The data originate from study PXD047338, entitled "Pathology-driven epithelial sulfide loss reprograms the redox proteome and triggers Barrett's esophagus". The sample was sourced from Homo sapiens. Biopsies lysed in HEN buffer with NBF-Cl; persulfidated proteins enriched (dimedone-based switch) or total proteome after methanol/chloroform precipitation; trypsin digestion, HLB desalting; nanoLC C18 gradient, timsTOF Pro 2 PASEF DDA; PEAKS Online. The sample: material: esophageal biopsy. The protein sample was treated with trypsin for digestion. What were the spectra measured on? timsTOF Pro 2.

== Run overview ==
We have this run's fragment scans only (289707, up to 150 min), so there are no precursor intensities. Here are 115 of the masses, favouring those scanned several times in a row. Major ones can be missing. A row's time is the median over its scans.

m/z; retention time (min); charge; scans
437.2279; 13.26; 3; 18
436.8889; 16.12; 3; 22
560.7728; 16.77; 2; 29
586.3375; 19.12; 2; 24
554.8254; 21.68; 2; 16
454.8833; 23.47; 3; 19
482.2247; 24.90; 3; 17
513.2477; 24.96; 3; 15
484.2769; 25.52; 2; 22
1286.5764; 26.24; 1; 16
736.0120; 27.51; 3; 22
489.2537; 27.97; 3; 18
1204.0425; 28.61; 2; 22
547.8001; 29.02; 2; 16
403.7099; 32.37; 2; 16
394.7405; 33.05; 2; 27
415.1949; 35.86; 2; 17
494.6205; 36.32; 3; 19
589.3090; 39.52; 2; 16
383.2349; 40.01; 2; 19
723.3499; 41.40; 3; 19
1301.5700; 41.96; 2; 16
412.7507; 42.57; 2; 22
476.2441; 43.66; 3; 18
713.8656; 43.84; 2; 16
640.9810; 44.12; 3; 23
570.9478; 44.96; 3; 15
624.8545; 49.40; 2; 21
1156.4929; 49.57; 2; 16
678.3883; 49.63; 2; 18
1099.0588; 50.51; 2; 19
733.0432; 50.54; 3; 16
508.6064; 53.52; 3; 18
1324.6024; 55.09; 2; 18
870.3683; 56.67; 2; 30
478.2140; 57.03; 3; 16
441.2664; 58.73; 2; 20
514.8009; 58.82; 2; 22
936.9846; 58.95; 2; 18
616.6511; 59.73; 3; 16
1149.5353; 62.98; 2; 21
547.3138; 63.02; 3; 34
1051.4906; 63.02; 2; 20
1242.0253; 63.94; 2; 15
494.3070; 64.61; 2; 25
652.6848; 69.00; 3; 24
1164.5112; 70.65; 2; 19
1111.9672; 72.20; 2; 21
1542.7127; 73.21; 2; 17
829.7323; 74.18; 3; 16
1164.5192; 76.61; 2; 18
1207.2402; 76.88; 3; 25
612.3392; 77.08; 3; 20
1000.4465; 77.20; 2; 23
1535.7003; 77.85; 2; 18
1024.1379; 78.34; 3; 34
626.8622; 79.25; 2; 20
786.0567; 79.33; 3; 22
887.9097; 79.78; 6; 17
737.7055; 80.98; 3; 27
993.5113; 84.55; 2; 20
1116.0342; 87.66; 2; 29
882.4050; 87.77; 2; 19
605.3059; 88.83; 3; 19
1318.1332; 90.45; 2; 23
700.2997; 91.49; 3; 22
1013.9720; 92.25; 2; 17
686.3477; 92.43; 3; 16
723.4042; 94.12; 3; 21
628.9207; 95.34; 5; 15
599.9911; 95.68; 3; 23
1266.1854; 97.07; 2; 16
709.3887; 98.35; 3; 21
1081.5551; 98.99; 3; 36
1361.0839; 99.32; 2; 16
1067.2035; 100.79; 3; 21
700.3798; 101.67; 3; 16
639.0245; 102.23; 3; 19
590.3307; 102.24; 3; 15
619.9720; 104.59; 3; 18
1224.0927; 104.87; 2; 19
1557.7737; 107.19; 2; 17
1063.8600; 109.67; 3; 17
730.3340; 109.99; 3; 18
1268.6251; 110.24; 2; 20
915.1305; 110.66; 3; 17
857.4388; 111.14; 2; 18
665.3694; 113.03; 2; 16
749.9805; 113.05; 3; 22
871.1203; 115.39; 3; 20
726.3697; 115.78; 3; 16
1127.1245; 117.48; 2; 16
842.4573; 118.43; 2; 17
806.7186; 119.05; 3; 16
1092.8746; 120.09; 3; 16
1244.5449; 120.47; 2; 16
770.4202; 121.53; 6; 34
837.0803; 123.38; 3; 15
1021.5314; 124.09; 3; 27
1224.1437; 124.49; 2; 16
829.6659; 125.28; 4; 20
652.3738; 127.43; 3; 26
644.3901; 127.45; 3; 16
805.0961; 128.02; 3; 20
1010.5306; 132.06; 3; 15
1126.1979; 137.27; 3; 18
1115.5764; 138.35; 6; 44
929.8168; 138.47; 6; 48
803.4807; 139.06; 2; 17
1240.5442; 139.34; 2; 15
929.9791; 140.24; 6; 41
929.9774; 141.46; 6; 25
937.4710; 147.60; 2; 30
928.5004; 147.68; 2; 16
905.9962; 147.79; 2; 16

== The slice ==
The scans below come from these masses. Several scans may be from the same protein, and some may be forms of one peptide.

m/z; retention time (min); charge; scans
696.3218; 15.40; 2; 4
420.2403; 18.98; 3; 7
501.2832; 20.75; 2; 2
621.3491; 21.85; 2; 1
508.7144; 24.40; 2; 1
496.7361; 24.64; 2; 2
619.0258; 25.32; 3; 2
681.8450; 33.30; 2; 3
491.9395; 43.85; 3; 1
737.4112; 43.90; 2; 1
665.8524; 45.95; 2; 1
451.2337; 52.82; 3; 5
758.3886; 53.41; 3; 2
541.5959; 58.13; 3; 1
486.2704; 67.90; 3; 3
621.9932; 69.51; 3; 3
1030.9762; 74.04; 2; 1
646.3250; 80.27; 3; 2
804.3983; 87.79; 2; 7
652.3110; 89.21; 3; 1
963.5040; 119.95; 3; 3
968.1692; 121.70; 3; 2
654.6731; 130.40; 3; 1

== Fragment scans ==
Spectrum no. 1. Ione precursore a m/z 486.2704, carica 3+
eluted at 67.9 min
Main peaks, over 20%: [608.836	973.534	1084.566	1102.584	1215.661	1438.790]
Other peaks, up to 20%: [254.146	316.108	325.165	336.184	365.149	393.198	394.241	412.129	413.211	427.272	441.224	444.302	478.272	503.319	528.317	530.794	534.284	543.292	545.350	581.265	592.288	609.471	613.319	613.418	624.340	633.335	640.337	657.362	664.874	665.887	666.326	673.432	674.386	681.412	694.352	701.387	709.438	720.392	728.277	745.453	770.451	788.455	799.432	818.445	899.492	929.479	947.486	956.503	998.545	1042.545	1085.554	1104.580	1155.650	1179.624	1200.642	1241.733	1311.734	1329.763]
Ranked matches:
- QLLEGELETLRR, 0.99
Protein: Periplakin (PPL, O60437)
Fragment ions:
444.302  y_3
545.350  y_4
674.386  y_5
394.241  y_6++
973.534  y_8
1102.584  y_9
1215.661  y_10
664.874  y_11++
427.272  y_3-NH3
528.317  y_4-NH3
657.362  y_5-NH3
770.451  y_6-NH3
899.492  y_7-NH3
956.503  y_8-NH3
478.272  y_8-H2O++
1084.566  y_9-H2O
1085.554  y_9-NH3
1311.734  y_11-NH3
633.335  b_11-NH3++

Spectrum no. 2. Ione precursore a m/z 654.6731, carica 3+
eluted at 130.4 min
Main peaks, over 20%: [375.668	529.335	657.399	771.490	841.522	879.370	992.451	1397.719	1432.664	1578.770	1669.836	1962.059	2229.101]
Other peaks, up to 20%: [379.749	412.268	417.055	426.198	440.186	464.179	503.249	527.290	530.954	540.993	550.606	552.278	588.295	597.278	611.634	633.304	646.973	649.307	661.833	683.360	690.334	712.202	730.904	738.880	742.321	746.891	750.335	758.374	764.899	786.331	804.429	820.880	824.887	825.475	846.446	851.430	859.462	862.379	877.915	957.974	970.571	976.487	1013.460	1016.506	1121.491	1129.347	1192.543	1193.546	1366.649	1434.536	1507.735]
Ranked matches:
- NQLLQEELEALQLQLR, carrying an aluminium ion in place of three protons (+23.958 Da) at an undetermined site, 0.40
Protein: Periplakin (PPL, O60437), if the peptide is right
Fragment ions:
657.399  y_5
841.522  y_7
970.571  y_8
683.360  y_11++
750.335  b_6
879.370  b_7
992.451  b_8
1121.491  b_9
1192.543  b_10
738.880  y_12-NH3++
1193.546  b_10 M+1

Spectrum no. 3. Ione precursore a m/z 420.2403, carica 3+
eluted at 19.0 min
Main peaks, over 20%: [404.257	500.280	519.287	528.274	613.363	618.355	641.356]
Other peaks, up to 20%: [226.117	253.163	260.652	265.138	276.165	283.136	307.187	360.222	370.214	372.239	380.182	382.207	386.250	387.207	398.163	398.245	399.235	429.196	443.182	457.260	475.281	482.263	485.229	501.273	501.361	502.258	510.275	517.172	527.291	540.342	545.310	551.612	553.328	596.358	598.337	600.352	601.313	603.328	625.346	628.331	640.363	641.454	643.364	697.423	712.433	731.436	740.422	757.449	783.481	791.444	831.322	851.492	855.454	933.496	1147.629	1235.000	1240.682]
Ranked matches:
- LREEIVDKTR, 0.99
Protein: Periplakin (PPL, O60437)
Fragment ions:
276.165  y_2
404.257  y_3
519.287  y_4
618.355  y_5
731.436  y_6
399.235  b_3
528.274  b_4
641.356  b_5
740.422  b_6
855.454  b_7
386.250  y_3-H2O
501.273  y_4-H2O
502.258  y_4-NH3
600.352  y_5-H2O
253.163  b_2-NH3
382.207  b_3-NH3
500.280  a_4
613.363  a_5
712.433  a_6

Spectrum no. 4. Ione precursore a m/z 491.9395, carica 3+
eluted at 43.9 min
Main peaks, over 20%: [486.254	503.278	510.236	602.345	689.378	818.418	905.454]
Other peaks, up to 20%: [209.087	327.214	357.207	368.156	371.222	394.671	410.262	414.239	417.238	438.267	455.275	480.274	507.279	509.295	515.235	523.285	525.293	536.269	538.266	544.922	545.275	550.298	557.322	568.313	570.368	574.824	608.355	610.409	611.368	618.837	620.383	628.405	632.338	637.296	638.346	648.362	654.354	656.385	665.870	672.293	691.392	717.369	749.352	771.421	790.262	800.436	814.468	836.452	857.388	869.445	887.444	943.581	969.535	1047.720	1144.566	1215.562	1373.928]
Ranked matches:
- EKVVLSESVQVEK, 0.99
Protein: Periplakin (PPL, O60437)
Fragment ions:
503.278  y_4
602.345  y_5
689.378  y_6
818.418  y_7
905.454  y_8
357.207  b_3
656.385  b_6
550.298  b_10++
486.254  y_4-NH3
887.444  y_8-H2O
438.267  b_4-H2O

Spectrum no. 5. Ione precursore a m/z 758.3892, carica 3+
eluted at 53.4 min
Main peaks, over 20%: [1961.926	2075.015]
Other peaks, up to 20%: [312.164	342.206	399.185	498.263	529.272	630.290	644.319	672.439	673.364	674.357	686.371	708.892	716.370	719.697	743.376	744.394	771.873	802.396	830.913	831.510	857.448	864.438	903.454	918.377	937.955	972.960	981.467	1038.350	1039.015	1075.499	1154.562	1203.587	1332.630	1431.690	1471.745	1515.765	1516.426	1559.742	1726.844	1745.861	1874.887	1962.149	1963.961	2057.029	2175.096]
Ranked matches:
- VVLSESVQVEKGDTEQEIQR, 0.99
Protein: Periplakin (PPL, O60437)
Fragment ions:
673.364  y_5
802.396  y_6
903.454  y_7
1075.499  y_9
1203.587  y_10
1332.630  y_11
1431.690  y_12
716.370  y_12++
1559.742  y_13
1745.861  y_15
1874.887  y_16
937.955  y_16++
1961.926  y_17
981.467  y_17++
2075.015  y_18
1471.745  b_14
771.873  y_13-NH3++
864.438  y_15-H2O++
972.960  y_17-NH3++
2057.029  y_18-H2O

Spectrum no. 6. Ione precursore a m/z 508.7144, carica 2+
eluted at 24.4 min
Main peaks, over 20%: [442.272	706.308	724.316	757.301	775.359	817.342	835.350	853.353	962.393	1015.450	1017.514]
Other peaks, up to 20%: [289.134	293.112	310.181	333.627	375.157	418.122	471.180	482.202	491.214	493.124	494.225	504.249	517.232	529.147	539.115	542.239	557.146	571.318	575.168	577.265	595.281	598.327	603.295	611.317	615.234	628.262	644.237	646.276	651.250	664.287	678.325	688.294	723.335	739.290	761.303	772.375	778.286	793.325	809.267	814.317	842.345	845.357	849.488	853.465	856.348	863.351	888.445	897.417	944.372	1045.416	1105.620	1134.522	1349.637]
Ranked matches:
- YEEEPGLR with an aluminium ion in place of three protons (+23.958 Da); the site is not settled, 0.90
Protein: Periplakin (PPL, O60437)
Fragment ions:
442.272  y_4
571.318  y_5
724.316  y_6
853.353  y_7
293.112  b_2
706.308  y_6-H2O
835.350  y_7-H2O
557.146  b_4-H2O
418.122  a_3

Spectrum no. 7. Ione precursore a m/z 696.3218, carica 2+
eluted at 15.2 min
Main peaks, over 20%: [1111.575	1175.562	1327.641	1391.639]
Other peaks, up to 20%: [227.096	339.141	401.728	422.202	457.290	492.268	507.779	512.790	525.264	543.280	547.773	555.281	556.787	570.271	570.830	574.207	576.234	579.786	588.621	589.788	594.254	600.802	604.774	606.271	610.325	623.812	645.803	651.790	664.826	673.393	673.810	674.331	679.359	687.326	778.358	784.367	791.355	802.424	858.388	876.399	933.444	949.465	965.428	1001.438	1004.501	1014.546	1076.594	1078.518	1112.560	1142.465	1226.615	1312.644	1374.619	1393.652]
Ranked matches:
- TDPEM(ox)EKELQR, 0.99
Protein: Periplakin (PPL, O60437)
Fragment ions:
673.393  y_5
802.424  y_6
401.728  y_6++
949.465  y_7
1078.518  y_8
1175.562  y_9
645.803  y_10++
1111.575  y_9-CH4SO
579.786  y_9-NH3++
687.326  parent-H2O++
1391.639  parent

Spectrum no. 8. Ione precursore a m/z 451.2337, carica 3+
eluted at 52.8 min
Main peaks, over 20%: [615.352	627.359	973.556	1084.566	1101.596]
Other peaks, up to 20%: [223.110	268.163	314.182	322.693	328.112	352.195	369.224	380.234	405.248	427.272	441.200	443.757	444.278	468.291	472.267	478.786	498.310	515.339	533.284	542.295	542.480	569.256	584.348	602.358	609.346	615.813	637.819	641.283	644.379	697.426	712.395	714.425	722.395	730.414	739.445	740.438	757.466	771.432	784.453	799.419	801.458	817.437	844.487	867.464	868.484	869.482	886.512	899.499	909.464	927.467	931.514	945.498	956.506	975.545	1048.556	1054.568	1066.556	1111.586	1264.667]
Ranked matches:
- SYQSELEALRR, 0.99
Protein: Periplakin (PPL, O60437)
Fragment ions:
515.339  y_4
644.379  y_5
322.693  y_5++
757.466  y_6
886.512  y_7
443.757  y_7++
973.556  y_8
1101.596  y_9
1264.667  y_10
427.272  y_3-NH3
498.310  y_4-NH3
627.359  y_5-NH3
314.182  y_5-NH3++
739.445  y_6-H2O
740.438  y_6-NH3
868.484  y_7-H2O
869.482  y_7-NH3
956.506  y_8-NH3
1084.566  y_9-NH3
542.295  y_9-H2O++
223.110  a_2
Likely also present: VSVFVPPR (2+, m/z 450.76): y_3 369.224, y_4 468.291, y_6 714.425, y_7 801.458

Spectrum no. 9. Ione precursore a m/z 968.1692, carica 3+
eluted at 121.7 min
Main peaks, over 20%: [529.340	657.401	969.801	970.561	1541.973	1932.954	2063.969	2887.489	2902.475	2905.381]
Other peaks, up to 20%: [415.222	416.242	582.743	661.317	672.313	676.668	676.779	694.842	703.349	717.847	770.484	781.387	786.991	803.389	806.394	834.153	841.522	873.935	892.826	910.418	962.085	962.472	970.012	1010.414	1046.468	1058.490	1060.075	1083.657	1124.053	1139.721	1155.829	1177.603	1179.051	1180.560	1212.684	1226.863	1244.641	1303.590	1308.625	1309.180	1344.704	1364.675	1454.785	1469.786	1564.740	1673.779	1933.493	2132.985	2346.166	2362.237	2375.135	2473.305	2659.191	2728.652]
Ranked matches:
- TLAEEQHK(fo)NQLLQEELEALQLQLR, 0.55
Protein: Periplakin (PPL, O60437), if the peptide is right
Fragment ions:
529.340  y_4
657.401  y_5
770.484  y_6
841.522  y_7
970.561  y_8
1083.657  y_9
1212.684  y_10
1469.786  y_12
1244.641  y_20++
1309.180  y_21++
1344.704  y_22++
415.222  b_4
672.313  b_6
781.387  b_13++
1932.954  b_16
1673.779  b_14-NH3
1058.490  b_18-NH3++

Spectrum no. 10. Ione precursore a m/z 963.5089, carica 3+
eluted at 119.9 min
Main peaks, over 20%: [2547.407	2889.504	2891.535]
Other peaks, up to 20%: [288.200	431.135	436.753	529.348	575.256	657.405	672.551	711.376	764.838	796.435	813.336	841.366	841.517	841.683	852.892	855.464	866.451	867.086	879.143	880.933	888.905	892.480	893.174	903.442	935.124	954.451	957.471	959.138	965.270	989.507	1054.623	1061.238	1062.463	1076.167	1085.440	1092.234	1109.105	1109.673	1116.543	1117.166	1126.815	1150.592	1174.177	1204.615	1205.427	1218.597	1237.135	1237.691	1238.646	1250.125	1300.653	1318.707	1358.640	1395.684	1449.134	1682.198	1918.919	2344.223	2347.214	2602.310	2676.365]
Ranked matches:
- TLAEEQHKNQLLQEE(me)LEALQLQLR, 0.15
- TLAEEQHKNQLLQE(me)ELEALQLQLR, 0.10
- TLAEEQHK(me)NQLLQEELEALQLQLR, 0.10
Protein: Periplakin (PPL, O60437), if the peptide is right
Fragment ions (best match):
288.200  y_2
529.348  y_4
657.405  y_5
841.517  y_7
1109.105  y_18++
1237.691  y_20++
903.442  b_15++
1237.135  b_21++

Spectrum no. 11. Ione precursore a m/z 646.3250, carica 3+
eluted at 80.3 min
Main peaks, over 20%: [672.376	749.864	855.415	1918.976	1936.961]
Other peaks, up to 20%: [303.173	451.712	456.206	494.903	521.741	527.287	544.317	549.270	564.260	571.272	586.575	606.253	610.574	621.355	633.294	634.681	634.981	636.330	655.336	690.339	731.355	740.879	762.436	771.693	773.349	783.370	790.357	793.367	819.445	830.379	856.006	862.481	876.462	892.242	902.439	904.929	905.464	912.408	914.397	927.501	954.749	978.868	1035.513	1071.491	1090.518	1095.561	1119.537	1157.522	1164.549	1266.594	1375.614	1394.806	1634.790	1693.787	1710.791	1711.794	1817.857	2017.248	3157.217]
Ranked matches:
- KVPDPVLEESFQQLQR plus an aluminium ion in place of three protons (+23.958 Da), site not determined, 0.90
Protein: Periplakin (PPL, O60437)
Fragment ions:
303.173  y_2
544.317  y_4
672.376  y_5
819.445  y_6
1035.513  y_8
1164.549  y_9
855.415  y_14++
904.929  y_15++
902.439  b_8
633.294  b_11++
1634.790  b_14
527.287  y_4-NH3
655.336  y_5-NH3
1375.614  b_12-H2O
1936.961  parent

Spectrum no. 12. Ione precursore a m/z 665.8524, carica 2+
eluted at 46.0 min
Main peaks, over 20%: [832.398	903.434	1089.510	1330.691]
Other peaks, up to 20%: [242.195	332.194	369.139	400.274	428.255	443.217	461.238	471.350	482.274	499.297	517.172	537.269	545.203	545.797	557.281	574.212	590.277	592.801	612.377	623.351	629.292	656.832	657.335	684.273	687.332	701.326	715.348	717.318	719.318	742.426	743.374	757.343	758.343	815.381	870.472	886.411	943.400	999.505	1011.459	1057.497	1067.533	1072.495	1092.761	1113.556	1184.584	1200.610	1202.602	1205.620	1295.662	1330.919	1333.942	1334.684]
Ranked matches:
- KIWALEEENAK, 0.99
Protein: Periplakin (PPL, O60437)
Fragment ions:
332.194  y_3
461.238  y_4
590.277  y_5
719.318  y_6
832.398  y_7
903.434  y_8
1089.510  y_9
1202.602  y_10
499.297  b_4
612.377  b_5
870.472  b_7
999.505  b_8
1113.556  b_9
557.281  b_9++
1184.584  b_10
592.801  b_10++
443.217  y_4-H2O
815.381  y_7-NH3
886.411  y_8-NH3
1072.495  y_9-NH3
482.274  b_4-NH3
400.274  a_3
657.335  parent-NH3++
1330.691  parent

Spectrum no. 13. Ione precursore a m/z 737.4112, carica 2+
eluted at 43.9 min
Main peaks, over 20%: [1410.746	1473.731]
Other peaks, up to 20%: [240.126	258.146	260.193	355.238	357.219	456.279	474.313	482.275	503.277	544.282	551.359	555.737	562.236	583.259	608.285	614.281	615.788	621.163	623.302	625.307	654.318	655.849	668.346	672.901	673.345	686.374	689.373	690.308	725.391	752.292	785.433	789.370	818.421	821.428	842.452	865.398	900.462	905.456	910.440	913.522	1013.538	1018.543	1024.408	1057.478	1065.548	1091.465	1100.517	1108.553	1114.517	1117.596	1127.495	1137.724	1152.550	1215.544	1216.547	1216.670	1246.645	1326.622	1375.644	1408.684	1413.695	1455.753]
Same neutral mass as scan 4, in a different charge state and at about the same time. Recurring here: that scan's y_4, y_6, y_7 and y_8.
Ranked matches:
- EKVVLSESVQVEK, 0.99
Protein: Periplakin (PPL, O60437)
Fragment ions:
503.277  y_4
689.373  y_6
818.421  y_7
905.456  y_8
1018.543  y_9
1117.596  y_10
1216.670  y_11
672.901  y_12++
258.146  b_2
357.219  b_3
456.279  b_4
785.433  b_7
551.359  b_5-H2O
655.849  b_12-NH3++

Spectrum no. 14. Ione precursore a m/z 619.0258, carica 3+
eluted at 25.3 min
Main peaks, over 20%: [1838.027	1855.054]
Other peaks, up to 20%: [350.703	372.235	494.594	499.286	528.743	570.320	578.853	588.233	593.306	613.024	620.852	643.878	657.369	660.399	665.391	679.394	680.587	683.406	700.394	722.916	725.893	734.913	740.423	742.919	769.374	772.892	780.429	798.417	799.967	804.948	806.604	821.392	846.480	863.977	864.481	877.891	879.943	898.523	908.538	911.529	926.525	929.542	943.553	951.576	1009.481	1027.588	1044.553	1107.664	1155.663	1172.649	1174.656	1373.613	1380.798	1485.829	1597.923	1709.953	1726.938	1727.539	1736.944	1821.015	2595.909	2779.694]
Ranked matches:
- KEIQALKDTKPQVQTK, 0.99
Protein: Periplakin (PPL, O60437)
Fragment ions:
700.394  y_6
350.703  y_6++
929.542  y_8
1044.553  y_9
1172.649  y_10
742.919  y_13++
1597.923  y_14
1726.938  y_15
863.977  y_15++
499.286  b_4
570.320  b_5
683.406  b_6
926.525  b_8
1027.588  b_9
1155.663  b_10
1380.798  b_12
740.423  b_13++
911.529  y_8-H2O
1709.953  y_15-NH3
665.391  b_6-H2O
908.538  b_8-H2O
846.480  b_15-NH3++
613.024  parent-H2O+++
1855.054  parent

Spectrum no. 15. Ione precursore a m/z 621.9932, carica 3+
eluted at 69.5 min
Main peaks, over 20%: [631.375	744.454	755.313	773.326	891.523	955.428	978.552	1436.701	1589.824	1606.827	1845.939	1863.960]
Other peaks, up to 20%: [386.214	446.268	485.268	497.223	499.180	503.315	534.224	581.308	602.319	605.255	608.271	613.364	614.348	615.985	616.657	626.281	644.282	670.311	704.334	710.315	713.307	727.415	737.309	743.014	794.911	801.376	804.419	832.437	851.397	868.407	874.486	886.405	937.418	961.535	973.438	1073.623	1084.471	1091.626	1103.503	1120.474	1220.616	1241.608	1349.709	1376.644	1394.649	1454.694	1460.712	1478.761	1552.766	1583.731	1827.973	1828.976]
Ranked matches:
- EKQEEELSFLQDKLK, 0.99
Protein: Periplakin (PPL, O60437)
Fragment ions:
503.315  y_4
631.375  y_5
744.454  y_6
891.523  y_7
446.268  y_7++
978.552  y_8
1091.626  y_9
1349.709  y_11
1478.761  y_12
1606.827  y_13
644.282  b_5
773.326  b_6
886.405  b_7
973.438  b_8
613.364  y_5-H2O
614.348  y_5-NH3
874.486  y_7-NH3
961.535  y_8-NH3
1073.623  y_9-H2O
794.911  y_13-H2O++
626.281  b_5-H2O
755.313  b_6-H2O
868.407  b_7-H2O
955.428  b_8-H2O
615.985  parent-H2O+++
1863.960  parent
485.268  internal LQDK

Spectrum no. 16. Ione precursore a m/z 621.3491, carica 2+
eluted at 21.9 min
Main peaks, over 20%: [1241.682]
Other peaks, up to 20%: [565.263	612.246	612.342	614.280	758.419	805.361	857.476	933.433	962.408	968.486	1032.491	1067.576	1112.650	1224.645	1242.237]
Ranked matches:
- ERVVQQEVVR, 0.90
Protein: Periplakin (PPL, O60437)
Fragment ions:
758.419  y_6
857.476  y_7
1112.650  y_9
612.342  b_5
1067.576  b_9
1241.682  parent

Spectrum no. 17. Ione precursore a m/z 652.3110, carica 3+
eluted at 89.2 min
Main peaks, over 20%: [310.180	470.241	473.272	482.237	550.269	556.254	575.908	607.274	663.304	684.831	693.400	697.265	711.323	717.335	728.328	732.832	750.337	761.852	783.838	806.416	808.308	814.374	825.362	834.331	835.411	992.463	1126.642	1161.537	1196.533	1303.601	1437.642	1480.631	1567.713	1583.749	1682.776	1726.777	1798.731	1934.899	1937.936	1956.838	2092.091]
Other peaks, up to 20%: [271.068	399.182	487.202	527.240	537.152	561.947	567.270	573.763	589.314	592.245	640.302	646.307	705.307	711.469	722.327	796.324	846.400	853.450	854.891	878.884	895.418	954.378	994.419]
Ranked matches:
- EVVQEILQFQEDPQTK plus an aluminium ion in place of three protons (+23.958 Da), site not determined, 0.40
Protein: Periplakin (PPL, O60437), if the peptide is right
Fragment ions:
473.272  y_4
717.335  y_6
992.463  y_8
750.337  y_12++
814.374  y_13++
722.327  b_6
835.411  b_7
854.891  y_14-H2O++
310.180  b_3-H2O
705.307  b_6-NH3
646.307  parent-H2O+++

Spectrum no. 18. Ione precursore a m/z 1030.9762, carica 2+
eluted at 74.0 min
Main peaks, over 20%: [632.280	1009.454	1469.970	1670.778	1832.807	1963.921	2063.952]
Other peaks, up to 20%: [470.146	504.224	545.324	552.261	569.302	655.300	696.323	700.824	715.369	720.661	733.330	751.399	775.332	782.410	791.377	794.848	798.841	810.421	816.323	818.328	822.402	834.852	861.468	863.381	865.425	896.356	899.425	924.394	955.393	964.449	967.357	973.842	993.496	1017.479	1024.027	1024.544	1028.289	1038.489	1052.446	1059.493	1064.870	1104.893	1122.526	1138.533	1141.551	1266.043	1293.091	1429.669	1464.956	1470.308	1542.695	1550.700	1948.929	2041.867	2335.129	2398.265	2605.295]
Ranked matches:
- LQNDPQLEAEYQQLQED, 0.85
Protein: Periplakin (PPL, O60437)
Fragment ions:
504.224  y_4
632.280  y_5
1052.446  y_8
696.323  b_6
1138.533  b_10
1670.778  b_14

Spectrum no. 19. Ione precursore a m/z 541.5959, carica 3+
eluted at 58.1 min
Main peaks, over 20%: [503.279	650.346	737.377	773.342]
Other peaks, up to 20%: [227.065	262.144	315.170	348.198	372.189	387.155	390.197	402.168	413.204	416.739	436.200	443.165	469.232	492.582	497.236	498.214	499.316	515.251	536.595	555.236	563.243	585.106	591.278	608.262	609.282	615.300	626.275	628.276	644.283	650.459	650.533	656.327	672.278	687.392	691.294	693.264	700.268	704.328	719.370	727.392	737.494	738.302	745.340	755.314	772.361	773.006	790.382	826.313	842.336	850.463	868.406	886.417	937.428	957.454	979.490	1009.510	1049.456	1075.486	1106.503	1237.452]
Compared with scan 15, this peptide measures about 241.19 Da lighter. Shared peaks include scan 15's b_5, b_6 and b_7. Shifted by that mass: that scan's y_7 to 650.346 (y_5 here), y_8 to 737.377 (y_6 here).
Ranked matches:
- EKQEEELSFLQDK, 0.99
Protein: Periplakin (PPL, O60437)
Fragment ions:
262.144  y_2
390.197  y_3
503.279  y_4
650.346  y_5
737.377  y_6
850.463  y_7
979.490  y_8
413.204  y_10+++
515.251  b_4
644.283  b_5
773.342  b_6
886.417  b_7
372.189  y_3-H2O
719.370  y_6-H2O
416.739  y_7-H2O++
497.236  b_4-H2O
498.214  b_4-NH3
626.275  b_5-H2O
755.314  b_6-H2O
868.406  b_7-H2O

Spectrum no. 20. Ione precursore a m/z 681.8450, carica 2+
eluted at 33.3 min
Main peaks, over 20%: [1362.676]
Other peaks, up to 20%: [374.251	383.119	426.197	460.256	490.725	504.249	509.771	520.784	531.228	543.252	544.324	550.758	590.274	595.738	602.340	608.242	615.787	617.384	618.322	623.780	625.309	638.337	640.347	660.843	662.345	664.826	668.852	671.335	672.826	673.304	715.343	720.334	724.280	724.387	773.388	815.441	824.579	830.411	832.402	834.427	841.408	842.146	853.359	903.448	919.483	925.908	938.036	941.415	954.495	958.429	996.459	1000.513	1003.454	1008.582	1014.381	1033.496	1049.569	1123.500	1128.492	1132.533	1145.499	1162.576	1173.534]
Ranked matches: no confident match

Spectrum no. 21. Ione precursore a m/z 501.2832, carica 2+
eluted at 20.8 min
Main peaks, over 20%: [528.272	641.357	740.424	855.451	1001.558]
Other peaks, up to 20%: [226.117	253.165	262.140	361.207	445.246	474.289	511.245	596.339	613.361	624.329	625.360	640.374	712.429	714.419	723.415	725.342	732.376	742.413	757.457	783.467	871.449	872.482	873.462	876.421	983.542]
Relative to scan 3, the neutral mass is about 257.15 Da lighter. Shared peaks include that scan's b_4, b_5, b_6 and b_7. Moved by the same mass: that scan's y_4 to 262.140 (y_2 here), y_5 to 361.207 (y_3 here), y_6 to 474.289 (y_4 here).
Ranked matches:
- LREEIVDK, 0.99
Protein: Periplakin (PPL, O60437)
Fragment ions:
262.140  y_2
361.207  y_3
474.289  y_4
732.376  y_6
528.272  b_4
641.357  b_5
740.424  b_6
855.451  b_7
871.449  y_7-NH3
253.165  b_2-NH3
511.245  b_4-NH3
624.329  b_5-NH3
613.361  a_5
712.429  a_6
1001.558  parent

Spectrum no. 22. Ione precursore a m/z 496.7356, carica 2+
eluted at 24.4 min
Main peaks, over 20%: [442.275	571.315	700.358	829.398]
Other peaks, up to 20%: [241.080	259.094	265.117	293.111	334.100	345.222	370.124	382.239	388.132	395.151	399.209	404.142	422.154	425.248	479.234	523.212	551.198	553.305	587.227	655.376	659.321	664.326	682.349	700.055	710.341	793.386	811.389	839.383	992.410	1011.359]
Against scan 6, this peptide measures about 23.96 Da lighter. Recurring here: that scan's b_2, y_4 and y_5. Moved by the same mass: that scan's y_6 to 700.358, y_7 to 829.398.
Ranked matches:
- YEEEPGLR, 0.99
Protein: Periplakin (PPL, O60437)
Fragment ions:
345.222  y_3
442.275  y_4
571.315  y_5
700.358  y_6
829.398  y_7
293.111  b_2
422.154  b_3
551.198  b_4
425.248  y_4-NH3
553.305  y_5-H2O
682.349  y_6-H2O
811.389  y_7-H2O
404.142  b_3-H2O
265.117  a_2
370.124  internal EEE-H2O
388.132  internal EEE

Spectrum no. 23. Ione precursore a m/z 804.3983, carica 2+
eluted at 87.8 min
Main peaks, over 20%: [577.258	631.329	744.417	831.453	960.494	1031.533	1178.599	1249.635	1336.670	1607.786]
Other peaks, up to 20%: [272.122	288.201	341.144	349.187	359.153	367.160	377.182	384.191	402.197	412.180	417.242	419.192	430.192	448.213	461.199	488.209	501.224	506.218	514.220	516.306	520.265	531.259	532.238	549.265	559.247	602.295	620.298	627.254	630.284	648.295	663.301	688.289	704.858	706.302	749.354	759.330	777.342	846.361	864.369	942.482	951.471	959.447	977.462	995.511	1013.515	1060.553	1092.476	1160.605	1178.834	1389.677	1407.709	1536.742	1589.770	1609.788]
Ranked matches:
- AEASAFAESIDVELR, 0.99
Protein: Periplakin (PPL, O60437)
Fragment ions:
288.201  y_2
417.242  y_3
516.306  y_4
631.329  y_5
744.417  y_6
831.453  y_7
960.494  y_8
1031.533  y_9
1178.599  y_10
1249.635  y_11
1336.670  y_12
1407.709  y_13
1536.742  y_14
272.122  b_3
359.153  b_4
430.192  b_5
577.258  b_6
648.295  b_7
777.342  b_8
864.369  b_9
977.462  b_10
1092.476  b_11
942.482  y_8-H2O
1013.515  y_9-H2O
1389.677  y_13-H2O
341.144  b_4-H2O
412.180  b_5-H2O
559.247  b_6-H2O
630.284  b_7-H2O
759.330  b_8-H2O
846.361  b_9-H2O
959.447  b_10-H2O
402.197  a_5
549.265  a_6
620.298  a_7
1607.786  parent
377.182  internal ASAF
419.192  internal AFAE

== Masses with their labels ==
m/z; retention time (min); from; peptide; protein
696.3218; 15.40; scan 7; TDPEM(ox)EKELQR; PPL
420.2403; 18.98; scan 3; LREEIVDKTR; PPL
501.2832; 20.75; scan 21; LREEIVDK; PPL
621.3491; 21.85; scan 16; ERVVQQEVVR; PPL
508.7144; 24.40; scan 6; YEEEPGLR + an aluminium ion in place of three protons (+23.958 Da) (site open); PPL
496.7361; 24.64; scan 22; YEEEPGLR; PPL
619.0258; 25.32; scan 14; KEIQALKDTKPQVQTK; PPL
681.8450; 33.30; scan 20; no label; -
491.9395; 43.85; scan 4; EKVVLSESVQVEK; PPL
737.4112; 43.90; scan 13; EKVVLSESVQVEK; PPL
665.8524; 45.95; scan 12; KIWALEEENAK; PPL
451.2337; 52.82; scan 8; SYQSELEALRR; PPL
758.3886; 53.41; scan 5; VVLSESVQVEKGDTEQEIQR; PPL
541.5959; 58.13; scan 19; EKQEEELSFLQDK; PPL
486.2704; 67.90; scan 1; QLLEGELETLRR; PPL
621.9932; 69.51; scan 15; EKQEEELSFLQDKLK; PPL
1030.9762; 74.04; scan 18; LQNDPQLEAEYQQLQED; PPL
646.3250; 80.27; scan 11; KVPDPVLEESFQQLQR + an aluminium ion in place of three protons (+23.958 Da) (site open); PPL
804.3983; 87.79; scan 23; AEASAFAESIDVELR; PPL
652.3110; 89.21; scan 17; EVVQEILQFQEDPQTK + an aluminium ion in place of three protons (+23.958 Da) (site open) (only a guess); PPL, if the peptide is right
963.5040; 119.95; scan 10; TLAEEQHKNQLLQEE(me)LEALQLQLR (only a guess); PPL, if the peptide is right
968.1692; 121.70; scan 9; TLAEEQHK(fo)NQLLQEELEALQLQLR (uncertain); PPL, if the peptide is right
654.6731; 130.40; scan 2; NQLLQEELEALQLQLR + an aluminium ion in place of three protons (+23.958 Da) (site open) (only a guess); PPL, if the peptide is right

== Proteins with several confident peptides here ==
- Scans 1, 3, 4, 5, 6, 7, 8, 11, 12, 13, 14, 15, 16, 18, 19, 21, 22 and 23: 16 peptides of Periplakin (PPL, O60437). These scans cover residues 940-955, 1060-1076, 1085-1099, 1157-1167, 1211-1221, 1240-1260, 1274-1289, 1348-1380, 1474-1485 and 1497-1518 of its 1756 residues. Scans 2, 9, 10 and 17 may belong here too.